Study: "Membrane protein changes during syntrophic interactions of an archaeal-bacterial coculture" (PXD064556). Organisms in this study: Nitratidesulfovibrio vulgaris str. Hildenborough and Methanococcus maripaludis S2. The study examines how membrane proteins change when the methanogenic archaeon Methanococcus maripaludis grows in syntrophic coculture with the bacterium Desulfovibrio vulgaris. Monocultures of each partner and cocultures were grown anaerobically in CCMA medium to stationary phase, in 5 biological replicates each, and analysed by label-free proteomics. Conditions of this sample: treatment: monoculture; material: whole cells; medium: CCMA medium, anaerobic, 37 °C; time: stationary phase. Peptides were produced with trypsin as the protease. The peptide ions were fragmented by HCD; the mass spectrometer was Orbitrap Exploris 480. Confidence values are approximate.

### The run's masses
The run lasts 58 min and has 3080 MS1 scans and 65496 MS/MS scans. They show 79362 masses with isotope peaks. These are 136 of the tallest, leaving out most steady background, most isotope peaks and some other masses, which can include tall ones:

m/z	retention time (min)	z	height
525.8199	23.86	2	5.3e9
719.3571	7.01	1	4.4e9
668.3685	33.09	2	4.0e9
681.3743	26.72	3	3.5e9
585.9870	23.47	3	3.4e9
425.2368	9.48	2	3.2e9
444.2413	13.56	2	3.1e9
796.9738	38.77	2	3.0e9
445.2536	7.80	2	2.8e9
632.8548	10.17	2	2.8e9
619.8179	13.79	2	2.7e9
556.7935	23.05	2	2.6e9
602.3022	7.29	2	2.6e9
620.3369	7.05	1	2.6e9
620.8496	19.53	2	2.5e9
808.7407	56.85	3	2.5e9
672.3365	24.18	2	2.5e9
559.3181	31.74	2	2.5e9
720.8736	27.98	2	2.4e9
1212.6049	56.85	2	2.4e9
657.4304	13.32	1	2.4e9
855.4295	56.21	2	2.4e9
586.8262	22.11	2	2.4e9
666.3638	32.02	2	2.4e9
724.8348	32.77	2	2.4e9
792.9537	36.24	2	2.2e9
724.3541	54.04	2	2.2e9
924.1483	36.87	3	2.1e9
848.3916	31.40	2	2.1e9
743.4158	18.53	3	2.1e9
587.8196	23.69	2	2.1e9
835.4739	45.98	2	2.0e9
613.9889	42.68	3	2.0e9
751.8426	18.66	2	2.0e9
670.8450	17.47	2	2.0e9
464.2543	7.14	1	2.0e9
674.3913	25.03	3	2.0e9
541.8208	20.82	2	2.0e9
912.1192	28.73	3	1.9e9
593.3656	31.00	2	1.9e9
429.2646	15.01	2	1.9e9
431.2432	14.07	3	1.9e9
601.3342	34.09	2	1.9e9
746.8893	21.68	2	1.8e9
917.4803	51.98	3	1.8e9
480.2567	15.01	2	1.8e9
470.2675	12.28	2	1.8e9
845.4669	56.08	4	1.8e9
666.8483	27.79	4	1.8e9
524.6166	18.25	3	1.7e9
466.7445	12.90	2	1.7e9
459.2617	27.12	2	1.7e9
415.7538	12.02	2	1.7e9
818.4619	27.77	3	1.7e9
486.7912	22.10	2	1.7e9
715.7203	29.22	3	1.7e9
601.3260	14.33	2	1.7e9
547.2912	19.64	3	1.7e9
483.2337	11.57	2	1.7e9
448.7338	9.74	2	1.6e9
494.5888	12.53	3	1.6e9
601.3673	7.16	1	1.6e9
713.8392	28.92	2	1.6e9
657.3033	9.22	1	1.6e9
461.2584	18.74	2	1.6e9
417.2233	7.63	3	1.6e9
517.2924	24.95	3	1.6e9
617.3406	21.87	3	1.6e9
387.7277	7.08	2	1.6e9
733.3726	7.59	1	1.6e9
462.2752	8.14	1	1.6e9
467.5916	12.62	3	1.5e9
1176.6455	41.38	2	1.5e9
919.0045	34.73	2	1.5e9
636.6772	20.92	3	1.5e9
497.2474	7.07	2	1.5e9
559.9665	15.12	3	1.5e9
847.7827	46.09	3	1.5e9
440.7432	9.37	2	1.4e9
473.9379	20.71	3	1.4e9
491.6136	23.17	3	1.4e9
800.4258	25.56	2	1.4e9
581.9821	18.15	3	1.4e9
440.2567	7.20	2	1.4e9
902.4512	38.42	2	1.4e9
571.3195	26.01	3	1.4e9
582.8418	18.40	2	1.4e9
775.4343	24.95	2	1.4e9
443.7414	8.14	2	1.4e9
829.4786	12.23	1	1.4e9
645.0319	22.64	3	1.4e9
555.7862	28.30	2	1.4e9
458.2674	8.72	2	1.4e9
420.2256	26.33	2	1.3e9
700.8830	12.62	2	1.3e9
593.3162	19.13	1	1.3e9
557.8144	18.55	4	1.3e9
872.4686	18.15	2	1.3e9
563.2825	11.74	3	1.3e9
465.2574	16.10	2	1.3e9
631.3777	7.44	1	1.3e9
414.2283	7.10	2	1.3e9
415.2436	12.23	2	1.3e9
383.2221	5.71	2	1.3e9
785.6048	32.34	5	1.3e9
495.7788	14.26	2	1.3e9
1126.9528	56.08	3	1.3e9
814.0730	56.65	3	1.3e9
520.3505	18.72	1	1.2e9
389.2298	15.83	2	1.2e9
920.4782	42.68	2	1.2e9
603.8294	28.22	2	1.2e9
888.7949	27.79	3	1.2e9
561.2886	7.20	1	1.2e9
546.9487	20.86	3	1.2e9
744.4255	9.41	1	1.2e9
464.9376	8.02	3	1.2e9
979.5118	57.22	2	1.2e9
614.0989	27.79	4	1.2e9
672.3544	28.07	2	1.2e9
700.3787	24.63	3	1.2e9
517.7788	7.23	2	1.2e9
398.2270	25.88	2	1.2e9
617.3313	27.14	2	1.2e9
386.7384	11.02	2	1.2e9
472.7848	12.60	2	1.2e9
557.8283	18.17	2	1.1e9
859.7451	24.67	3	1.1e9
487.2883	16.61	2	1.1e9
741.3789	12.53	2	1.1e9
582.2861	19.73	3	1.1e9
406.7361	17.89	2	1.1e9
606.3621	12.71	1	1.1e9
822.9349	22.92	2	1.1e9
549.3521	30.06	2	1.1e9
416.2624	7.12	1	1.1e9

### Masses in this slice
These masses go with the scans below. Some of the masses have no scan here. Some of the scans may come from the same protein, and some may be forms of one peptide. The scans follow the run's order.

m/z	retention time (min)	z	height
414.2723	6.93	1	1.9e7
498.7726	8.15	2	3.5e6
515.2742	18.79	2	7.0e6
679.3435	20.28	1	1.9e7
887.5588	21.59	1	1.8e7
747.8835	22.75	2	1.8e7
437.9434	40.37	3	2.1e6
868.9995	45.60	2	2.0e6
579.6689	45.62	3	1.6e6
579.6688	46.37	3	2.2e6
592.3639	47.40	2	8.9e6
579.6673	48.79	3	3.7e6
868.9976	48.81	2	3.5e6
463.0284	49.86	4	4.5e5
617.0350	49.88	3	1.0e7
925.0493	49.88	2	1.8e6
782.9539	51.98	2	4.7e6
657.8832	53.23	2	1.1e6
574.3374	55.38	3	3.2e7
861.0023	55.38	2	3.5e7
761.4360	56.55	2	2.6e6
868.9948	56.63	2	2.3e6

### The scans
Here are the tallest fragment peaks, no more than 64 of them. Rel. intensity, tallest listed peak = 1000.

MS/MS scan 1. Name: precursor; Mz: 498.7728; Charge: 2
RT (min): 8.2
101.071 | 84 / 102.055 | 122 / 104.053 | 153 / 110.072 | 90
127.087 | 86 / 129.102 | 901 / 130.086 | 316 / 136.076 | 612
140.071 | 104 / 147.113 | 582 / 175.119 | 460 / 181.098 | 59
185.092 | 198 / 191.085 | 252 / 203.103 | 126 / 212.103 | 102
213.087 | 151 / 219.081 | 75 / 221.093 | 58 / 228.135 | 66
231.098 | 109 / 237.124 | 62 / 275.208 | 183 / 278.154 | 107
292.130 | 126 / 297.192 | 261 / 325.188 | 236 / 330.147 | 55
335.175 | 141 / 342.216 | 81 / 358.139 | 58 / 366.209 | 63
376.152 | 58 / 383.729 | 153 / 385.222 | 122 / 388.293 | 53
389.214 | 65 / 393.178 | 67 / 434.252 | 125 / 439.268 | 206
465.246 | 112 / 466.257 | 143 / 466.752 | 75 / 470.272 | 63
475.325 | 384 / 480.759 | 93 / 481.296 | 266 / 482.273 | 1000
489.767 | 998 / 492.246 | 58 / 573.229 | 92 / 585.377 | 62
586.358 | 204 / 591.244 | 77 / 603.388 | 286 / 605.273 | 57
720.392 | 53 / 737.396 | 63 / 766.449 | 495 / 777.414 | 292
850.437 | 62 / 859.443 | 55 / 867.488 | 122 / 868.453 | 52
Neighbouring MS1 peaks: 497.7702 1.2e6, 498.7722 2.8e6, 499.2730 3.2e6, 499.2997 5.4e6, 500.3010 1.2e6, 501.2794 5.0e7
ID: TEYNTLKK [probable]
Fragment annotation: 489.77 (p-H2O++), 129.10 (y1-H2O), 136.08 (immonium Y), 147.11 (y1), 766.45 (y6), 130.09 (y1-NH3), 603.39 (y5), 586.36 (y5-NH3), 275.21 (y2), 383.73 (y6++), 213.09 (b2-H2O), 203.10 (a2), 102.06 (immonium E), 231.10 (b2), 591.24 (b5-H2O), 850.44 (b7), 585.38 (y5-H2O), 492.25 (internal YNTL), 376.15 (b3-H2O), 388.29 (y3)

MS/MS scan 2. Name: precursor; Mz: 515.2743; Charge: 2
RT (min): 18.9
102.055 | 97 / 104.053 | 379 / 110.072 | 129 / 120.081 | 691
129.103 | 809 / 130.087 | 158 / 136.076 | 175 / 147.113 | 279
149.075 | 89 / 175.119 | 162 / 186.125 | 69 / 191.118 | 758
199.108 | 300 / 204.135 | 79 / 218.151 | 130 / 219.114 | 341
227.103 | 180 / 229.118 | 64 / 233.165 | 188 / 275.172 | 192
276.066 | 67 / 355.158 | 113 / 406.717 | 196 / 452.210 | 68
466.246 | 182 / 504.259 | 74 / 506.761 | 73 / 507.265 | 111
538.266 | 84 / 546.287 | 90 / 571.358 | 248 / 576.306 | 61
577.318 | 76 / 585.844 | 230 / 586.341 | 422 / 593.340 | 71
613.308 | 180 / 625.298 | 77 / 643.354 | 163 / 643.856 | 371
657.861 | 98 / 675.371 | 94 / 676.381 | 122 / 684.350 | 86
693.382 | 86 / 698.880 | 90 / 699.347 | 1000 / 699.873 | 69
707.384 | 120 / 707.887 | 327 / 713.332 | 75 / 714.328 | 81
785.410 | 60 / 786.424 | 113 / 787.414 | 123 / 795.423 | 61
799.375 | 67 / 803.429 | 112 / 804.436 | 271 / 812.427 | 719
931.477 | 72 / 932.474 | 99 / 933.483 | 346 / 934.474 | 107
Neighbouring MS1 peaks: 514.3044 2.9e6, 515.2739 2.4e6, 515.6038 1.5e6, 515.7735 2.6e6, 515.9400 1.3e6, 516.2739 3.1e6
ID: unidentified

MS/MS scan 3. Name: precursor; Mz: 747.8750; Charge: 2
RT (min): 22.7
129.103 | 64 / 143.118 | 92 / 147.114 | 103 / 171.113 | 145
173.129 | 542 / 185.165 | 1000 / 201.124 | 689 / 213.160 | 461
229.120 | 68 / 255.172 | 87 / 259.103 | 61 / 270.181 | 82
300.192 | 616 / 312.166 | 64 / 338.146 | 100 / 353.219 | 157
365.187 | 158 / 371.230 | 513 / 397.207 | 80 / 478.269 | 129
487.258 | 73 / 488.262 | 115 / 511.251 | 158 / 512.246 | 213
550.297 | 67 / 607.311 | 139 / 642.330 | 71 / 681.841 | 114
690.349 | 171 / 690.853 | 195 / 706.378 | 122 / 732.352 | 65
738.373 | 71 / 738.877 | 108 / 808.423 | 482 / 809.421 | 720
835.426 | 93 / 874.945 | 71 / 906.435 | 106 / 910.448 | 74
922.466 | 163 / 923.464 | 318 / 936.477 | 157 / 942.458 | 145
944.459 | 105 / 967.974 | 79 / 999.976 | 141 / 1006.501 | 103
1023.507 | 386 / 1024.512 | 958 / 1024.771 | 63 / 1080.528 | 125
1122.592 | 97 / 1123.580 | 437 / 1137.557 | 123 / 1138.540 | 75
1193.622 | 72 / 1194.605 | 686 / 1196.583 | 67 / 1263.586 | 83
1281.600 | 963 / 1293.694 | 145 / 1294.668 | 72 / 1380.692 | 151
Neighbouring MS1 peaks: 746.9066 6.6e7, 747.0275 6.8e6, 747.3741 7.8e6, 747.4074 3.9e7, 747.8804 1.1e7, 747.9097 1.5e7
ID: unassigned
Some peaks fit a peptide that may have been co-isolated: IVSGGGSTEVELSMK/2 at m/z 747.38, with 147.11 (y1), 213.16 (b2), 300.19 (b3), 365.19 (y3), 478.27 (y4), 607.31 (y5), 706.38 (y6), 835.43 (y7), 936.48 (y8), 1023.51 (y9), 1080.53 (y10), 1281.60 (y13)

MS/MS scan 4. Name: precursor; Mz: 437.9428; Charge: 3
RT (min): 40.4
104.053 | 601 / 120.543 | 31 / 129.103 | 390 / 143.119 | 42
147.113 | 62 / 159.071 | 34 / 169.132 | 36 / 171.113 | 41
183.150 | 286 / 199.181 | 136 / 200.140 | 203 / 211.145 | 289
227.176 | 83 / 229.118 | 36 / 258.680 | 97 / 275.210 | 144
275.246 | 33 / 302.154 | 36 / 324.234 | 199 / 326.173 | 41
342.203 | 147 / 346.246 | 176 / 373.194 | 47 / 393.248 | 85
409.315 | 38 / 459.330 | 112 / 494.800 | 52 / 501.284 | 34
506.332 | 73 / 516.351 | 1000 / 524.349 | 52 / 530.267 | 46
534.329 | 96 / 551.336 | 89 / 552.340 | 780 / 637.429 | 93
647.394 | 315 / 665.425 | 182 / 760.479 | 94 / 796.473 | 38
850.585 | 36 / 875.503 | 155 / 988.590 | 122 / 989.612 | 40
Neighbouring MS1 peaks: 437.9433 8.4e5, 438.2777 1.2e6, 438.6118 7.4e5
ID: PILLDLMGLAKK [secure]
Fragment annotation: 516.35 (y5), 552.34 (b5), 104.05 (immonium M), 129.10 (y1-H2O), 647.39 (y6), 211.15 (b2), 183.15 (a2), 200.14 (internal AK), 324.23 (b3), 665.43 (b6), 346.25 (y3), 875.50 (y8), 342.20 (internal LLD), 275.21 (y2), 199.18 (internal IL-CO), 988.59 (y9), 459.33 (y4), 258.68 (y5++), 534.33 (b5-H2O), 760.48 (y7), 637.43 (a6), 551.34 (y10++), 227.18 (internal IL), 147.11 (y1), 494.80 (y9++), 524.35 (a5), 373.19 (internal MGLA), 143.12 (internal GL-CO), 171.11 (internal GL), 796.47 (b7), 229.12 (internal LD), 302.15 (internal LMG)

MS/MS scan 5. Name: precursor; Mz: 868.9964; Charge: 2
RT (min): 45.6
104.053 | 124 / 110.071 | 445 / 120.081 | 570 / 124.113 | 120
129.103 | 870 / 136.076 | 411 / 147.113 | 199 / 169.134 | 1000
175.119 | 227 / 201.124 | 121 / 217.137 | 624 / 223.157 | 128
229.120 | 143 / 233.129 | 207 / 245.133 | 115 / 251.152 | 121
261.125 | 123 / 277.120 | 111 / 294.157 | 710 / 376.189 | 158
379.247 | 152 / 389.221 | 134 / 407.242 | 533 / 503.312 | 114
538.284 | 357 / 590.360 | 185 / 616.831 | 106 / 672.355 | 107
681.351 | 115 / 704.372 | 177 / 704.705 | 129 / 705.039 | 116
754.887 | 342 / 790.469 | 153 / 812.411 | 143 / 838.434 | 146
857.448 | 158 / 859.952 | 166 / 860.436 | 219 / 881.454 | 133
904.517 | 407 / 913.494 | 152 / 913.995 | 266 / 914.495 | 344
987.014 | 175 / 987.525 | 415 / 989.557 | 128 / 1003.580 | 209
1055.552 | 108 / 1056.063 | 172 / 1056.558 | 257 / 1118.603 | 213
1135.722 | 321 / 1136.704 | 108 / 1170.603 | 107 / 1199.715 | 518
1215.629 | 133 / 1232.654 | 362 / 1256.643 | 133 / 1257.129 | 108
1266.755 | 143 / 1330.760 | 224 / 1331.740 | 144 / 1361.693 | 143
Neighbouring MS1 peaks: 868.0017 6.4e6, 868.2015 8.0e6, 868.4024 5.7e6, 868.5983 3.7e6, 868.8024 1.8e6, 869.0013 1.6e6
ID: GVHIMPILLDLM(+15.99)GLAK [probable]
Fragment annotation: 129.10 (a2), 294.16 (b3), 407.24 (b4), 1199.72 (y11), 110.07 (immonium H), 538.28 (b5), 1135.72 (y11-CH4SO), 1330.76 (y12), 147.11 (y1), 379.25 (a4), 1331.74 (b12-H2O), 1266.76 (y12-CH4SO), 989.56 (y9), 104.05 (immonium M), 201.12 (y2-NH3)

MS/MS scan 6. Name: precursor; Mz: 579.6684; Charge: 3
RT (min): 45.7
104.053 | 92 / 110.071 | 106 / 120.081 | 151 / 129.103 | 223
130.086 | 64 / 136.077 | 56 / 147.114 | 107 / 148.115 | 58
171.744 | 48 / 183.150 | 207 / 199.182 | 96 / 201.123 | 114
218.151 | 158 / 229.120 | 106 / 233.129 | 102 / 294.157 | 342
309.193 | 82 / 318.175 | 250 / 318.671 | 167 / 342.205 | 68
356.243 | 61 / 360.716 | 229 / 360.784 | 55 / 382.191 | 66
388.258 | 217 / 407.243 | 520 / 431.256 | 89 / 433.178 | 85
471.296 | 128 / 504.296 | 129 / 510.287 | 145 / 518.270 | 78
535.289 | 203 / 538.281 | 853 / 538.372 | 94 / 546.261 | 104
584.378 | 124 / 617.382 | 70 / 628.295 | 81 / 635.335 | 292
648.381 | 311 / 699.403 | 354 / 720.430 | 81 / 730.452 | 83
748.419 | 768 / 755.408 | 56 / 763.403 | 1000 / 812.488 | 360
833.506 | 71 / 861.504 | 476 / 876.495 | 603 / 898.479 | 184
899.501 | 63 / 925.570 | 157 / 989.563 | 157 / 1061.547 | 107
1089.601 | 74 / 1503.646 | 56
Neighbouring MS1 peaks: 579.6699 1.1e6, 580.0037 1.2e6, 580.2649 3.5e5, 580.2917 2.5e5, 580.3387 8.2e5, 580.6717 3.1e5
The same neutral mass as scan 5, in a different charge state and at about the same time. Shared peaks include that scan's b3, b4, b5, y1 and y9.
ID: GVHIMPILLDLM(+15.99)GLAK [secure]
Fragment annotation: 763.40 (y7), 538.28 (b5), 748.42 (b7), 876.50 (y8), 407.24 (b4), 861.50 (b8), 812.49 (y8-CH4SO), 699.40 (y7-CH4SO), 294.16 (b3), 648.38 (y6), 635.34 (b6), 318.18 (b6++), 129.10 (a2), 388.26 (y4), 535.29 (y5), 218.15 (y2), 925.57 (y9-CH4SO), 989.56 (y9), 510.29 (a5), 471.30 (y5-CH4SO), 584.38 (y6-CH4SO), 201.12 (y2-NH3), 147.11 (y1), 110.07 (immonium H), 229.12 (internal LD), 104.05 (immonium M), 431.26 (b8++), 433.18 (internal DLM(+15.99)G), 720.43 (a7), 518.27 (y5-NH3), 1089.60 (b10), 833.51 (a8), 342.21 (internal LLD), 382.19 (internal HIM), 130.09 (y1-NH3)

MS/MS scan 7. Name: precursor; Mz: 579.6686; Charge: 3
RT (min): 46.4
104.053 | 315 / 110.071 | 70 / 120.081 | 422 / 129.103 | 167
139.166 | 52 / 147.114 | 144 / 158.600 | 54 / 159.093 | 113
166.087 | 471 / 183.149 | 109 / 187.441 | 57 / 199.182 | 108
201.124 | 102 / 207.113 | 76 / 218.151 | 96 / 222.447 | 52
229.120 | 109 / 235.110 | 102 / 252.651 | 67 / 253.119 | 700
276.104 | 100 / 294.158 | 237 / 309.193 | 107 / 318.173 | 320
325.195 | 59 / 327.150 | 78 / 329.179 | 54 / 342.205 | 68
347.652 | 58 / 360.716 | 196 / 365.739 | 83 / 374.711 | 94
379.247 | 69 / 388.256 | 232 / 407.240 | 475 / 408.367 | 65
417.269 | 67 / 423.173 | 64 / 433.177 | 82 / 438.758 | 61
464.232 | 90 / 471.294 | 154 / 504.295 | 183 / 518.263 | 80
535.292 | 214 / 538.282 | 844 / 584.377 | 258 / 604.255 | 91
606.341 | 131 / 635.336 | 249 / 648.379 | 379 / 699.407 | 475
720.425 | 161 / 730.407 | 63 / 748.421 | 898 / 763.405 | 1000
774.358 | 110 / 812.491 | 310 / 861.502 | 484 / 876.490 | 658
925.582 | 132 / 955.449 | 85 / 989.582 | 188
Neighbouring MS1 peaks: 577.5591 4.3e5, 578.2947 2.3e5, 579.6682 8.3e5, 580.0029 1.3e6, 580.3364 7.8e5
The same precursor as scan 6. Recurring here: scan 6's y1, y2, y4, y5, y6, y7, y8 and y9.
ID: GVHIMPILLDLM(+15.99)GLAK [secure]
Fragment annotation: 763.41 (y7), 748.42 (b7), 538.28 (b5), 876.49 (y8), 861.50 (b8), 699.41 (y7-CH4SO), 407.24 (b4), 648.38 (y6), 318.17 (b6++), 104.05 (immonium M), 812.49 (y8-CH4SO), 584.38 (y6-CH4SO), 635.34 (b6), 294.16 (b3), 388.26 (y4), 535.29 (y5), 989.58 (y9), 129.10 (a2), 720.43 (a7), 471.29 (y5-CH4SO), 147.11 (y1), 925.58 (y9-CH4SO), 229.12 (internal LD), 201.12 (y2-NH3), 218.15 (y2), 374.71 (b7++), 433.18 (internal DLM(+15.99)G), 518.26 (y5-NH3), 110.07 (immonium H), 379.25 (a4), 342.21 (internal LLD), 730.41 (b7-H2O)

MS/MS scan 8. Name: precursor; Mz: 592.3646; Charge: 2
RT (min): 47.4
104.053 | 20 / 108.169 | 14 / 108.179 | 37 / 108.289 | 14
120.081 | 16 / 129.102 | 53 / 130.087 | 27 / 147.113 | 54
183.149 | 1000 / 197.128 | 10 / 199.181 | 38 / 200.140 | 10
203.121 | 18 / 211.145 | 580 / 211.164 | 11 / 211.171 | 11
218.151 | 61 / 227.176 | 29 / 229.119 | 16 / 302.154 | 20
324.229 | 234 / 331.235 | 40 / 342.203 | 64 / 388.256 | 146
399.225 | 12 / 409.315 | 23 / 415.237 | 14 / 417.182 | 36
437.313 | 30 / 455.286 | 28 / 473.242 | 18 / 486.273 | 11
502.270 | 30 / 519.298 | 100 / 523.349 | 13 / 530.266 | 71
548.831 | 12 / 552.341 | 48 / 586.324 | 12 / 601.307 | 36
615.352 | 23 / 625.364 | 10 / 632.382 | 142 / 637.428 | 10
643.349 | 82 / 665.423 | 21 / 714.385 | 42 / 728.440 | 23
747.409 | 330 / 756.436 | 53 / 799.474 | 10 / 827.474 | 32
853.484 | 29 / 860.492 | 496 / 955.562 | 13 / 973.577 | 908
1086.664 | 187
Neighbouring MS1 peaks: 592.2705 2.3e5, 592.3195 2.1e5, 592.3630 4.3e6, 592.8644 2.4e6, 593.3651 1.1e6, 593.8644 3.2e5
Against scan 4, the neutral mass is about 128.09 Da lighter. Recurring here: that scan's b2, b3, b5, b6 and y1. Moved by the same mass: that scan's y3 to 218.15 (y2 here), y4 to 331.24 (y3 here), y5 to 388.26 (y4 here), y6 to 519.30 (y5 here), y7 to 632.38 (y6 here).
ID: PILLDLMGLAK [secure]
Fragment annotation: 183.15 (a2), 973.58 (y9), 211.15 (b2), 860.49 (y8), 747.41 (y7), 324.23 (b3), 1086.66 (y10), 388.26 (y4), 632.38 (y6), 519.30 (y5), 342.20 (internal LLD), 218.15 (y2), 147.11 (y1), 129.10 (y1-H2O), 552.34 (b5), 331.24 (y3), 199.18 (internal IL-CO), 417.18 (internal DLMG), 437.31 (b4), 502.27 (y5-NH3), 227.18 (internal IL), 853.48 (b8), 455.29 (internal ILLD), 130.09 (y1-NH3), 615.35 (y6-NH3), 409.32 (a4), 665.42 (b6), 104.05 (immonium M), 302.15 (internal LMG), 473.24 (internal LDLM), 229.12 (internal LD), 415.24 (internal LMGL), 955.56 (y9-H2O), 637.43 (a6), 200.14 (y2-H2O)

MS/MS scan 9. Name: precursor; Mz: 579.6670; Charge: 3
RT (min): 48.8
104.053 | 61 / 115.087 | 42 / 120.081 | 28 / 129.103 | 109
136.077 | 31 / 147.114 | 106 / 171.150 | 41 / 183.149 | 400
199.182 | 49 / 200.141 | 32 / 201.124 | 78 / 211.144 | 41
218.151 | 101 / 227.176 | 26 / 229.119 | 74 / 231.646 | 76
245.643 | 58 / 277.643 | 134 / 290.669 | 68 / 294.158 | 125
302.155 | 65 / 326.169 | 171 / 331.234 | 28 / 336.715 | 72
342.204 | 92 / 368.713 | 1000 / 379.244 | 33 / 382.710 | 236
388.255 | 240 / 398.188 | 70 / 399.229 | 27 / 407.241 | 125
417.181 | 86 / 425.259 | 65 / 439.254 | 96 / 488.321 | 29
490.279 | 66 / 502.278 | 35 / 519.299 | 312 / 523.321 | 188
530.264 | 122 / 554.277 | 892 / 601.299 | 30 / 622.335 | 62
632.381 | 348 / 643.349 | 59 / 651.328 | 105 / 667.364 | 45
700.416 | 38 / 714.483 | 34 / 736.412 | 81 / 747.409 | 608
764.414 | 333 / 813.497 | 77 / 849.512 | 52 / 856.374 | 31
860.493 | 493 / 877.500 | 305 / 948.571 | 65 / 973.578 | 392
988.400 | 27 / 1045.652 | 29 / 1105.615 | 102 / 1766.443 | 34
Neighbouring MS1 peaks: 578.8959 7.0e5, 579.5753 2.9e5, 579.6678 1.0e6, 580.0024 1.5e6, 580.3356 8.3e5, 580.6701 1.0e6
The same neutral mass as scan 5, at another charge, but 3 min later. A modification may sit on another residue here, which would move the fragments between the two sites. Shared peaks include scan 5's b3, b4 and y1.
ID: GVHIM(+15.99)PILLDLMGLAK [secure]
Fragment annotation: 554.28 (b5), 747.41 (y7), 860.49 (y8), 183.15 (internal PI-CO), 973.58 (y9), 632.38 (y6), 764.41 (b7), 519.30 (y5), 877.50 (b8), 388.26 (y4), 382.71 (b7++), 326.17 (b6++), 277.64 (b5++), 407.24 (b4), 294.16 (b3), 129.10 (a2), 147.11 (y1), 651.33 (b6), 1105.62 (b10), 218.15 (y2), 439.25 (b8++), 342.20 (internal LLD), 417.18 (internal DLMG), 201.12 (y2-NH3), 813.50 (b8-CH4SO), 229.12 (internal LD), 398.19 (internal HIM(+15.99)), 490.28 (b5-CH4SO), 302.16 (internal LMG), 104.05 (immonium M), 199.18 (internal IL-CO), 211.14 (internal PI), 700.42 (b7-CH4SO), 502.28 (y5-NH3), 379.24 (a4), 200.14 (y2-H2O), 331.23 (y3), 227.18 (internal IL)

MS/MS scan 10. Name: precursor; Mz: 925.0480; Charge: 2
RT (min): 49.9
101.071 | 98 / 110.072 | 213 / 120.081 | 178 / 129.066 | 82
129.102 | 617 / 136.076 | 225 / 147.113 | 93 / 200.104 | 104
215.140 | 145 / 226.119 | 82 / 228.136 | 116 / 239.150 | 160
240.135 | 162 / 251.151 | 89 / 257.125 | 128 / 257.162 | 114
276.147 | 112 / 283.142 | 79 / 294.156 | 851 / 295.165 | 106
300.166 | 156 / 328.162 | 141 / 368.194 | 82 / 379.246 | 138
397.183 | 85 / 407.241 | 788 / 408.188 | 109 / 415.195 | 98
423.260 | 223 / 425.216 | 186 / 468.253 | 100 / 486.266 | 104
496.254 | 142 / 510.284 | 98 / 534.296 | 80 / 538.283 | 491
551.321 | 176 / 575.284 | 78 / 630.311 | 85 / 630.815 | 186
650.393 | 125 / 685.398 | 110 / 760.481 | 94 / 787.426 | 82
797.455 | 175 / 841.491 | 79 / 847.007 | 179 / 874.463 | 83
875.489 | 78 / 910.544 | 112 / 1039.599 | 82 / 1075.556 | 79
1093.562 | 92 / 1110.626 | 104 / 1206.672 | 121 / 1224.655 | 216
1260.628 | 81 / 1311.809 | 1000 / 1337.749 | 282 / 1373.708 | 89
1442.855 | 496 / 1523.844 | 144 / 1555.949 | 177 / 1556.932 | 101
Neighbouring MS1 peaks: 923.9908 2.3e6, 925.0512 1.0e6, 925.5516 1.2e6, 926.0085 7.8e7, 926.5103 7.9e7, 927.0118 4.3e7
Against scan 7, this peptide measures about 112.10 Da heavier. Shared peaks include scan 7's b3, b4, b5 and y1. Moved by the same mass: scan 7's y6 to 760.48 (y7 here).
ID: GVHIMPILLDLMGLAKK [probable]
Fragment annotation: 1311.81 (y12), 294.16 (b3), 407.24 (b4), 129.10 (a2), 1442.86 (y13), 538.28 (b5), 110.07 (immonium H), 847.01 (y15++), 1555.95 (y14), 379.25 (a4), 276.15 (b3-H2O), 510.28 (a5), 760.48 (y7), 147.11 (y1), 251.15 (internal HI)
Looks chimeric with: GAAGASVLNAELFVQKYL/2 at m/z 926.01, with 129.07 (b2), 200.10 (b3), 257.13 (b4), 295.17 (y2), 328.16 (b5), 415.20 (b6), 423.26 (y3), 551.32 (y4), 650.39 (y5), 797.46 (y6), 910.54 (y7), 1110.63 (y9), 1337.75 (y11), 1523.84 (y13)

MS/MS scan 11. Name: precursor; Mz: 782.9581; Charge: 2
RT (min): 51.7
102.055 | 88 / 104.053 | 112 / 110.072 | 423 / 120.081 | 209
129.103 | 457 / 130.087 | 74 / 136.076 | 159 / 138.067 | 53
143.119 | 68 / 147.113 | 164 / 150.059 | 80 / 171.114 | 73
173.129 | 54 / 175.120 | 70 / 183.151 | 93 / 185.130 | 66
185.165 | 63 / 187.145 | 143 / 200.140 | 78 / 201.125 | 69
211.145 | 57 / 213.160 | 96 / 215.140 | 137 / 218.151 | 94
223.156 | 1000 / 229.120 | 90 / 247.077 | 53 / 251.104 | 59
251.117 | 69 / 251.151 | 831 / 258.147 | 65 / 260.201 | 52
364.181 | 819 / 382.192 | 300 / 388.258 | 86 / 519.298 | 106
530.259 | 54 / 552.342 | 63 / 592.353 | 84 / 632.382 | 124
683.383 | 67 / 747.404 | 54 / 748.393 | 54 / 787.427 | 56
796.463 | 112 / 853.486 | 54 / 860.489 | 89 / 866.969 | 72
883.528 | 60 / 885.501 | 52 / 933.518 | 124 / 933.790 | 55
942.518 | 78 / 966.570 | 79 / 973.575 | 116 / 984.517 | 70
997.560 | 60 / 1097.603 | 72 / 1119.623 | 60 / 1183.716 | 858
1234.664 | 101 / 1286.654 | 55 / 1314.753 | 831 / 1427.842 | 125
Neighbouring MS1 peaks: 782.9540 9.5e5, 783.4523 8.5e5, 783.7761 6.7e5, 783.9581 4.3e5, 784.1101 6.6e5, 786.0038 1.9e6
Compared with scan 8, the neutral mass is about 381.19 Da heavier. Shared peaks include scan 8's y1, y2, y4, y5, y6, y7, y8 and y9. Shifted by that mass: scan 8's b5 to 933.52 (b8 here), b8 to 1234.66 (b11 here).
ID: HIMPILLDLMGLAK [secure]
Fragment annotation: 223.16 (a2), 1183.72 (y11), 251.15 (b2), 1314.75 (y12), 364.18 (b3-H2O), 129.10 (y1-H2O), 110.07 (immonium H), 382.19 (b3), 147.11 (y1), 1427.84 (y13), 632.38 (y6), 933.52 (b8), 973.58 (y9), 104.05 (immonium M), 519.30 (y5), 1234.66 (b11), 218.15 (y2), 183.15 (internal PI-CO), 229.12 (internal LD), 860.49 (y8), 388.26 (y4), 592.35 (y11++), 200.14 (y2-H2O), 130.09 (y1-NH3), 171.11 (internal GL), 201.13 (y2-NH3), 143.12 (internal GL-CO), 185.13 (internal LA), 552.34 (internal PILLD), 211.15 (internal PI), 747.40 (y7)

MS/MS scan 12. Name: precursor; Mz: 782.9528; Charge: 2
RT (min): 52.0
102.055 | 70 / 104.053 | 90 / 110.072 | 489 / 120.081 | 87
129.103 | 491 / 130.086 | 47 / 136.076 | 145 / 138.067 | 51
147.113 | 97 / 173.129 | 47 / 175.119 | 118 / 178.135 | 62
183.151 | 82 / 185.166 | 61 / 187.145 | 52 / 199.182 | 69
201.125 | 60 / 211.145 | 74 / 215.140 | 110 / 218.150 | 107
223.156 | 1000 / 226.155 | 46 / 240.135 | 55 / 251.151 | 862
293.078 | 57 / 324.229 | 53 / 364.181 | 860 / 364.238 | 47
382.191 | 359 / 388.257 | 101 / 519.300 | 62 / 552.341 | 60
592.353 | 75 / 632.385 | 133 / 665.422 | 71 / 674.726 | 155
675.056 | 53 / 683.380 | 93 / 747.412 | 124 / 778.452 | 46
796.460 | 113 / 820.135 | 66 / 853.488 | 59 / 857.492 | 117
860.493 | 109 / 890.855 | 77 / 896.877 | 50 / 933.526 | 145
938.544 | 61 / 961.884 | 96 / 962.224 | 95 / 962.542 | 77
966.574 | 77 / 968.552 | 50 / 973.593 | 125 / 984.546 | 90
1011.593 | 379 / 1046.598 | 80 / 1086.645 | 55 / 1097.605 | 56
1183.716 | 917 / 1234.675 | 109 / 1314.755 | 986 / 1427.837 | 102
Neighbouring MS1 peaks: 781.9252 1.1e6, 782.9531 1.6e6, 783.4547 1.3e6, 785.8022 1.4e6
The same precursor as scan 11 and at about the same time. The peaks in common include that scan's y5, y6, y7, y8, y11, y11++, y12 and y13.
ID: HIMPILLDLMGLAK [secure]
Fragment annotation: 223.16 (a2), 1314.76 (y12), 1183.72 (y11), 251.15 (b2), 364.18 (b3-H2O), 129.10 (y1-H2O), 110.07 (immonium H), 382.19 (b3), 933.53 (b8), 632.39 (y6), 747.41 (y7), 1234.68 (b11), 860.49 (y8), 218.15 (y2), 1427.84 (y13), 388.26 (y4), 147.11 (y1), 104.05 (immonium M), 183.15 (internal PI-CO), 1046.60 (b9), 592.35 (y11++), 211.15 (internal PI), 665.42 (internal PILLDL), 519.30 (y5), 201.13 (y2-NH3), 552.34 (internal PILLD), 324.23 (internal PIL), 130.09 (y1-NH3)

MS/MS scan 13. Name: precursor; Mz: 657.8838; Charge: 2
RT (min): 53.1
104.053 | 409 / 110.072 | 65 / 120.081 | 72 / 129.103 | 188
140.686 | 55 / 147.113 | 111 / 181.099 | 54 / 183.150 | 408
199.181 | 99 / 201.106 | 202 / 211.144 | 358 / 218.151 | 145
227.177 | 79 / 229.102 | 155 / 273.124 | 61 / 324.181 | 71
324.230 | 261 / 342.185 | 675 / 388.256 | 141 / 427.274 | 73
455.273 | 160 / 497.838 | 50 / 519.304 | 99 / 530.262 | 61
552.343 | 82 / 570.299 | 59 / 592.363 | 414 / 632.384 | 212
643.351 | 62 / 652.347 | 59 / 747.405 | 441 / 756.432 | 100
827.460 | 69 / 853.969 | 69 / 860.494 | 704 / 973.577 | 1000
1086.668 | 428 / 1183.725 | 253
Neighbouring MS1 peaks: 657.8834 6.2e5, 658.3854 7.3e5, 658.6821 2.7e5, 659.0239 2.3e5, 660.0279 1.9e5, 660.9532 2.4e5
Relative to scan 8, the neutral mass is about 131.04 Da heavier. Recurring here: scan 8's y2, y4, y5, y6, y7, y8, y9 and y10. Moved by the same mass: that scan's b2 to 342.19 (b3 here), b3 to 455.27 (b4 here).
ID: MPILLDLMGLAK [secure]
Fragment annotation: 973.58 (y9), 860.49 (y8), 342.19 (b3), 747.41 (y7), 1086.67 (y10), 592.36 (y11++), 104.05 (immonium M), 183.15 (internal PI-CO), 211.14 (internal PI), 324.23 (internal PIL), 1183.73 (y11), 632.38 (y6), 201.11 (a2), 129.10 (y1-H2O), 455.27 (b4), 229.10 (b2), 218.15 (y2), 388.26 (y4), 147.11 (y1), 519.30 (y5), 199.18 (internal IL-CO), 552.34 (internal PILLD), 227.18 (internal IL), 427.27 (a4)

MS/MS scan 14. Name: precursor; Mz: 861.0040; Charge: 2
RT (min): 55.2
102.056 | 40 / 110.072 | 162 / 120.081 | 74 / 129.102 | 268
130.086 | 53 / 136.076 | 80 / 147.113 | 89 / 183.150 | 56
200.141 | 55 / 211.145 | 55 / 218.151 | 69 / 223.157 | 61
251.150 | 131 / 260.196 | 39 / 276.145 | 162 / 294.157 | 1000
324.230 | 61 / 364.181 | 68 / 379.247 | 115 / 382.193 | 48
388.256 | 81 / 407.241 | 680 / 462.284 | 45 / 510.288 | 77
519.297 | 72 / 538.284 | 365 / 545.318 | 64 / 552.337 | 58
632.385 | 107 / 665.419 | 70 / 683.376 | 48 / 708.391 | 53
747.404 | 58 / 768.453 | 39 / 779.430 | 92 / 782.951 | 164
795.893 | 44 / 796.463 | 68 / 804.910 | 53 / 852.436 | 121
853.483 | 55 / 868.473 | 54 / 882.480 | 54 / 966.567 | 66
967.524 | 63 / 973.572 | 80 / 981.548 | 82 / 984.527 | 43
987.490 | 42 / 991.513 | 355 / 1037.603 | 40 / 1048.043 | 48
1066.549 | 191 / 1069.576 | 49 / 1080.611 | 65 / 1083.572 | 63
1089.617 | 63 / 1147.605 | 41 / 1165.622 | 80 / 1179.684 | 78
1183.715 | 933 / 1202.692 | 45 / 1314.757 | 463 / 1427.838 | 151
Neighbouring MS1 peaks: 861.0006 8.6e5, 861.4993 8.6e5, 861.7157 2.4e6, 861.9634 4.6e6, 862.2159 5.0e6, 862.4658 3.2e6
Relative to scan 5, the neutral mass is about 15.98 Da lighter. The peaks in common include that scan's b3, b4, b5 and y1. Moved by the same mass: scan 5's y9 to 973.57, y11 to 1183.72, y12 to 1314.76.
ID: GVHIMPILLDLMGLAK [secure]
Fragment annotation: 294.16 (b3), 1183.72 (y11), 407.24 (b4), 1314.76 (y12), 538.28 (b5), 129.10 (a2), 782.95 (y14++), 276.15 (b3-H2O), 110.07 (immonium H), 1427.84 (y13), 251.15 (internal HI), 379.25 (a4), 632.39 (y6), 147.11 (y1), 388.26 (y4), 973.57 (y9), 510.29 (a5), 519.30 (y5), 218.15 (y2), 1089.62 (b10), 223.16 (internal HI-CO), 552.34 (internal PILLD), 747.40 (y7), 200.14 (y2-H2O), 130.09 (y1-NH3), 382.19 (internal HIM), 1202.69 (b11)
Looks chimeric with: IPLLGQEMVVVKLDTDDDLAIVGTEAYEGVIK/4 at m/z 861.71, with 211.15 (b2), 260.20 (y2), 324.23 (b3), 708.39 (y6), 779.43 (y7), 882.48 (b8), 981.55 (b9), 1066.55 (y10), 1080.61 (b10), 1179.68 (b11)

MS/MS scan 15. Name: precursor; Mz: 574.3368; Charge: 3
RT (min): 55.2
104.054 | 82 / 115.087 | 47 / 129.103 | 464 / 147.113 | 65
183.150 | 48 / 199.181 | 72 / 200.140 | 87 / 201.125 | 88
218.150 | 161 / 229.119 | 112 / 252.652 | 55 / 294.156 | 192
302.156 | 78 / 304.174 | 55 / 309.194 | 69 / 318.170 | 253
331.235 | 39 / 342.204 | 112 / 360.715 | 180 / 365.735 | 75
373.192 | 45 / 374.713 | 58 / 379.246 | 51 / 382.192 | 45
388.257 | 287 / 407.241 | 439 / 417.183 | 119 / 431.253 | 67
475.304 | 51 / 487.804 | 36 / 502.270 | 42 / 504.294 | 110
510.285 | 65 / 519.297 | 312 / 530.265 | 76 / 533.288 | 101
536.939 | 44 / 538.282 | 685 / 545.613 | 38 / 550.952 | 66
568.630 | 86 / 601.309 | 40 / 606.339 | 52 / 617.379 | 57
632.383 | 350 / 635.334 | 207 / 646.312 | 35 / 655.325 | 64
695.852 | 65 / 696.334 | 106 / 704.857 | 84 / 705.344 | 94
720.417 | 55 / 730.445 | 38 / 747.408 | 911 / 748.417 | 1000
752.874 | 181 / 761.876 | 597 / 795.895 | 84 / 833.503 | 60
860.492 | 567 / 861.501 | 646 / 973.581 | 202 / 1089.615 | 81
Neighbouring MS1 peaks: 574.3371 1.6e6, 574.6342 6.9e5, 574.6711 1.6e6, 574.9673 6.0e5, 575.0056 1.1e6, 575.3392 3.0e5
Same neutral mass as scan 14, at another charge and at about the same time. The peaks in common include that scan's b10, y1, y2, y4, y5, y6, y7 and y9.
ID: GVHIMPILLDLMGLAK [secure]
Fragment annotation: 748.42 (b7), 747.41 (y7), 538.28 (b5), 861.50 (b8), 860.49 (y8), 129.10 (a2), 407.24 (b4), 632.38 (y6), 519.30 (y5), 388.26 (y4), 318.17 (b6++), 635.33 (b6), 973.58 (y9), 294.16 (b3), 218.15 (y2), 417.18 (internal DLMG), 342.20 (internal LLD), 229.12 (internal LD), 201.13 (y2-NH3), 200.14 (y2-H2O), 104.05 (immonium M), 1089.62 (b10), 302.16 (internal LMG), 431.25 (b8++), 510.29 (a5), 147.11 (y1), 833.50 (a8), 374.71 (b7++), 379.25 (a4), 382.19 (internal HIM), 373.19 (internal MGLA), 502.27 (y5-NH3), 331.24 (y3)

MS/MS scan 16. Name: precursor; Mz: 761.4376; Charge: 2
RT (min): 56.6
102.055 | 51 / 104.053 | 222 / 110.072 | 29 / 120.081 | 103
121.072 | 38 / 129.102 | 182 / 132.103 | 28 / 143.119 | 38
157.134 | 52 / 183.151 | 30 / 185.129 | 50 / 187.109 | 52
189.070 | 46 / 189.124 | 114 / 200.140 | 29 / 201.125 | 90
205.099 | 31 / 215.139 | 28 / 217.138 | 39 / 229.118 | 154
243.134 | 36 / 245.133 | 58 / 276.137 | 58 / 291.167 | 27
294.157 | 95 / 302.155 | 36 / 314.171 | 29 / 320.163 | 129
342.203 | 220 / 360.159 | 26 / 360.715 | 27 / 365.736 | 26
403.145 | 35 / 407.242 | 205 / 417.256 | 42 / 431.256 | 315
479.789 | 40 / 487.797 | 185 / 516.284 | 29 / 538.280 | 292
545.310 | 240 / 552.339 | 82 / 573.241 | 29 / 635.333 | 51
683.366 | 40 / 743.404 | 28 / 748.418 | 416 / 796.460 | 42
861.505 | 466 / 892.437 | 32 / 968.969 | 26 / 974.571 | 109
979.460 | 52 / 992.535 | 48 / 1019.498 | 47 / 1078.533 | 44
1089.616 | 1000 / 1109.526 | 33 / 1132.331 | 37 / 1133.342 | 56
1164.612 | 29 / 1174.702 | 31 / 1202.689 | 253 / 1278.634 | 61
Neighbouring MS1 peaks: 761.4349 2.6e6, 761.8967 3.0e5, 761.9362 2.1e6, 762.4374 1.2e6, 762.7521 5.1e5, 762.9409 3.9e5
Against scan 15, this peptide measures about 199.13 Da lighter. Shared peaks include scan 15's b3, b4, b5, b6, b7, b8, b8++ and b10. Moved by the same mass: scan 15's y3 to 132.10 (y1 here), y4 to 189.12 (y2 here), y5 to 320.16 (y3 here).
ID: GVHIMPILLDLMGL [secure]
Fragment annotation: 1089.62 (b10), 861.51 (b8), 748.42 (b7), 431.26 (b8++), 538.28 (b5), 1202.69 (b11), 545.31 (b10++), 104.05 (immonium M), 342.20 (internal LLD), 407.24 (b4), 487.80 (b9++), 129.10 (a2), 229.12 (internal LD), 320.16 (y3), 189.12 (y2), 294.16 (b3), 201.13 (internal LD-CO), 552.34 (internal PILLD), 245.13 (internal IM), 635.33 (b6), 189.07 (internal MG), 217.14 (internal IM-CO), 302.16 (y3-H2O), 1174.70 (a11), 110.07 (immonium H), 132.10 (y1), 360.16 (internal DLM)

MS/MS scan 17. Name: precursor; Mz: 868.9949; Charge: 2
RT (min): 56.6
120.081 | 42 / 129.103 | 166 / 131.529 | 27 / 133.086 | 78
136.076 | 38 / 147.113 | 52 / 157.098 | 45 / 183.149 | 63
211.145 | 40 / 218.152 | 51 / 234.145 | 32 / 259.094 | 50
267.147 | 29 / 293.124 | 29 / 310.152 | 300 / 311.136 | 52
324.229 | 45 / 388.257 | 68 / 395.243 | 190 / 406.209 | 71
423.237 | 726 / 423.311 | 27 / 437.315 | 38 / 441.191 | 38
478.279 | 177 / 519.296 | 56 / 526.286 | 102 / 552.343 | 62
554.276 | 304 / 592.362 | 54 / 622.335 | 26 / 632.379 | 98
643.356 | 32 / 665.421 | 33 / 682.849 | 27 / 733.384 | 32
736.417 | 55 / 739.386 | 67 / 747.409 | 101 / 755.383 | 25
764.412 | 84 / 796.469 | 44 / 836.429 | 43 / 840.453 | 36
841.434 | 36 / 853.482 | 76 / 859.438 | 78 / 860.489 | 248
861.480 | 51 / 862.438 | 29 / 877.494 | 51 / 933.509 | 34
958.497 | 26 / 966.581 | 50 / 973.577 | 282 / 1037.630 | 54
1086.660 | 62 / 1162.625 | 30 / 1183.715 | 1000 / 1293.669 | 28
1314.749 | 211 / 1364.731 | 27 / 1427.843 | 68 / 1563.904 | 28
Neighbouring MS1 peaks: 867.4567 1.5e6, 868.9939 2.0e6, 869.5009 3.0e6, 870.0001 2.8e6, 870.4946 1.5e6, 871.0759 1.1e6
Same neutral mass as scan 9, at another charge, but 8 min later. A modification may sit on another residue here, which would move the fragments between the two sites. Shared peaks include that scan's y1, y2, y4, y5, y6, y7, y8 and y9.
ID: GVH(+15.99)IMPILLDLMGLAK [secure]
Fragment annotation: 1183.72 (y11), 423.24 (b4), 554.28 (b5), 310.15 (b3), 973.58 (y9), 860.49 (y8), 1314.75 (y12), 395.24 (a4), 129.10 (a2), 526.29 (a5), 747.41 (y7), 632.38 (y6), 764.41 (b7), 388.26 (y4), 1427.84 (y13), 183.15 (internal PI-CO), 552.34 (internal PILLD), 1086.66 (y10), 519.30 (y5), 736.42 (a7), 592.36 (y11++), 147.11 (y1), 218.15 (y2), 877.49 (b8), 157.10 (b2), 324.23 (internal PIL), 211.15 (internal PI), 437.32 (internal PILL), 665.42 (internal PILLDL), 267.15 (internal H(+15.99)I)

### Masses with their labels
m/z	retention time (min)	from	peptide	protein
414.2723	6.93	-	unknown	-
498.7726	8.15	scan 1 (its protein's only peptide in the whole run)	TEYNTLKK	Uncharacterized protein (A0A7J9SA18) (rests on one peptide)
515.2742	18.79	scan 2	unknown	-
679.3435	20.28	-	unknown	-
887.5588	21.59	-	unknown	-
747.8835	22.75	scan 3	unknown	-
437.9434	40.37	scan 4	PILLDLMGLAKK	apgM
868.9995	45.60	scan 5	GVHIMPILLDLM(+15.99)GLAK	apgM
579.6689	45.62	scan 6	GVHIMPILLDLM(+15.99)GLAK	apgM
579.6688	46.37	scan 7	GVHIMPILLDLM(+15.99)GLAK	apgM
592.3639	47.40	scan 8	PILLDLMGLAK	apgM
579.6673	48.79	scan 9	GVHIM(+15.99)PILLDLMGLAK	apgM
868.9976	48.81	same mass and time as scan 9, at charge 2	GVHIM(+15.99)PILLDLMGLAK	apgM
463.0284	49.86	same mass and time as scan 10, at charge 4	GVHIMPILLDLMGLAKK	apgM
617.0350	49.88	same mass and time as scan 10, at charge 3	GVHIMPILLDLMGLAKK	apgM
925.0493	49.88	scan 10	GVHIMPILLDLMGLAKK	apgM
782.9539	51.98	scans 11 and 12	HIMPILLDLMGLAK	apgM
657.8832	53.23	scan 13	MPILLDLMGLAK	apgM
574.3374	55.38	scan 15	GVHIMPILLDLMGLAK	apgM
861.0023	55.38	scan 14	GVHIMPILLDLMGLAK	apgM
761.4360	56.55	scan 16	GVHIMPILLDLMGL	apgM
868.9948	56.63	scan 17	GVH(+15.99)IMPILLDLMGLAK	apgM

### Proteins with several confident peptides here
- Scans 4, 5, 6, 7, 8, 9, 10, 11, 12, 13, 14, 15, 16 and 17: 7 peptides of 2,3-bisphosphoglycerate-independent phosphoglycerate mutase (apgM, Q6LXB3). These scans cover residues 387-403 of its 406 residues.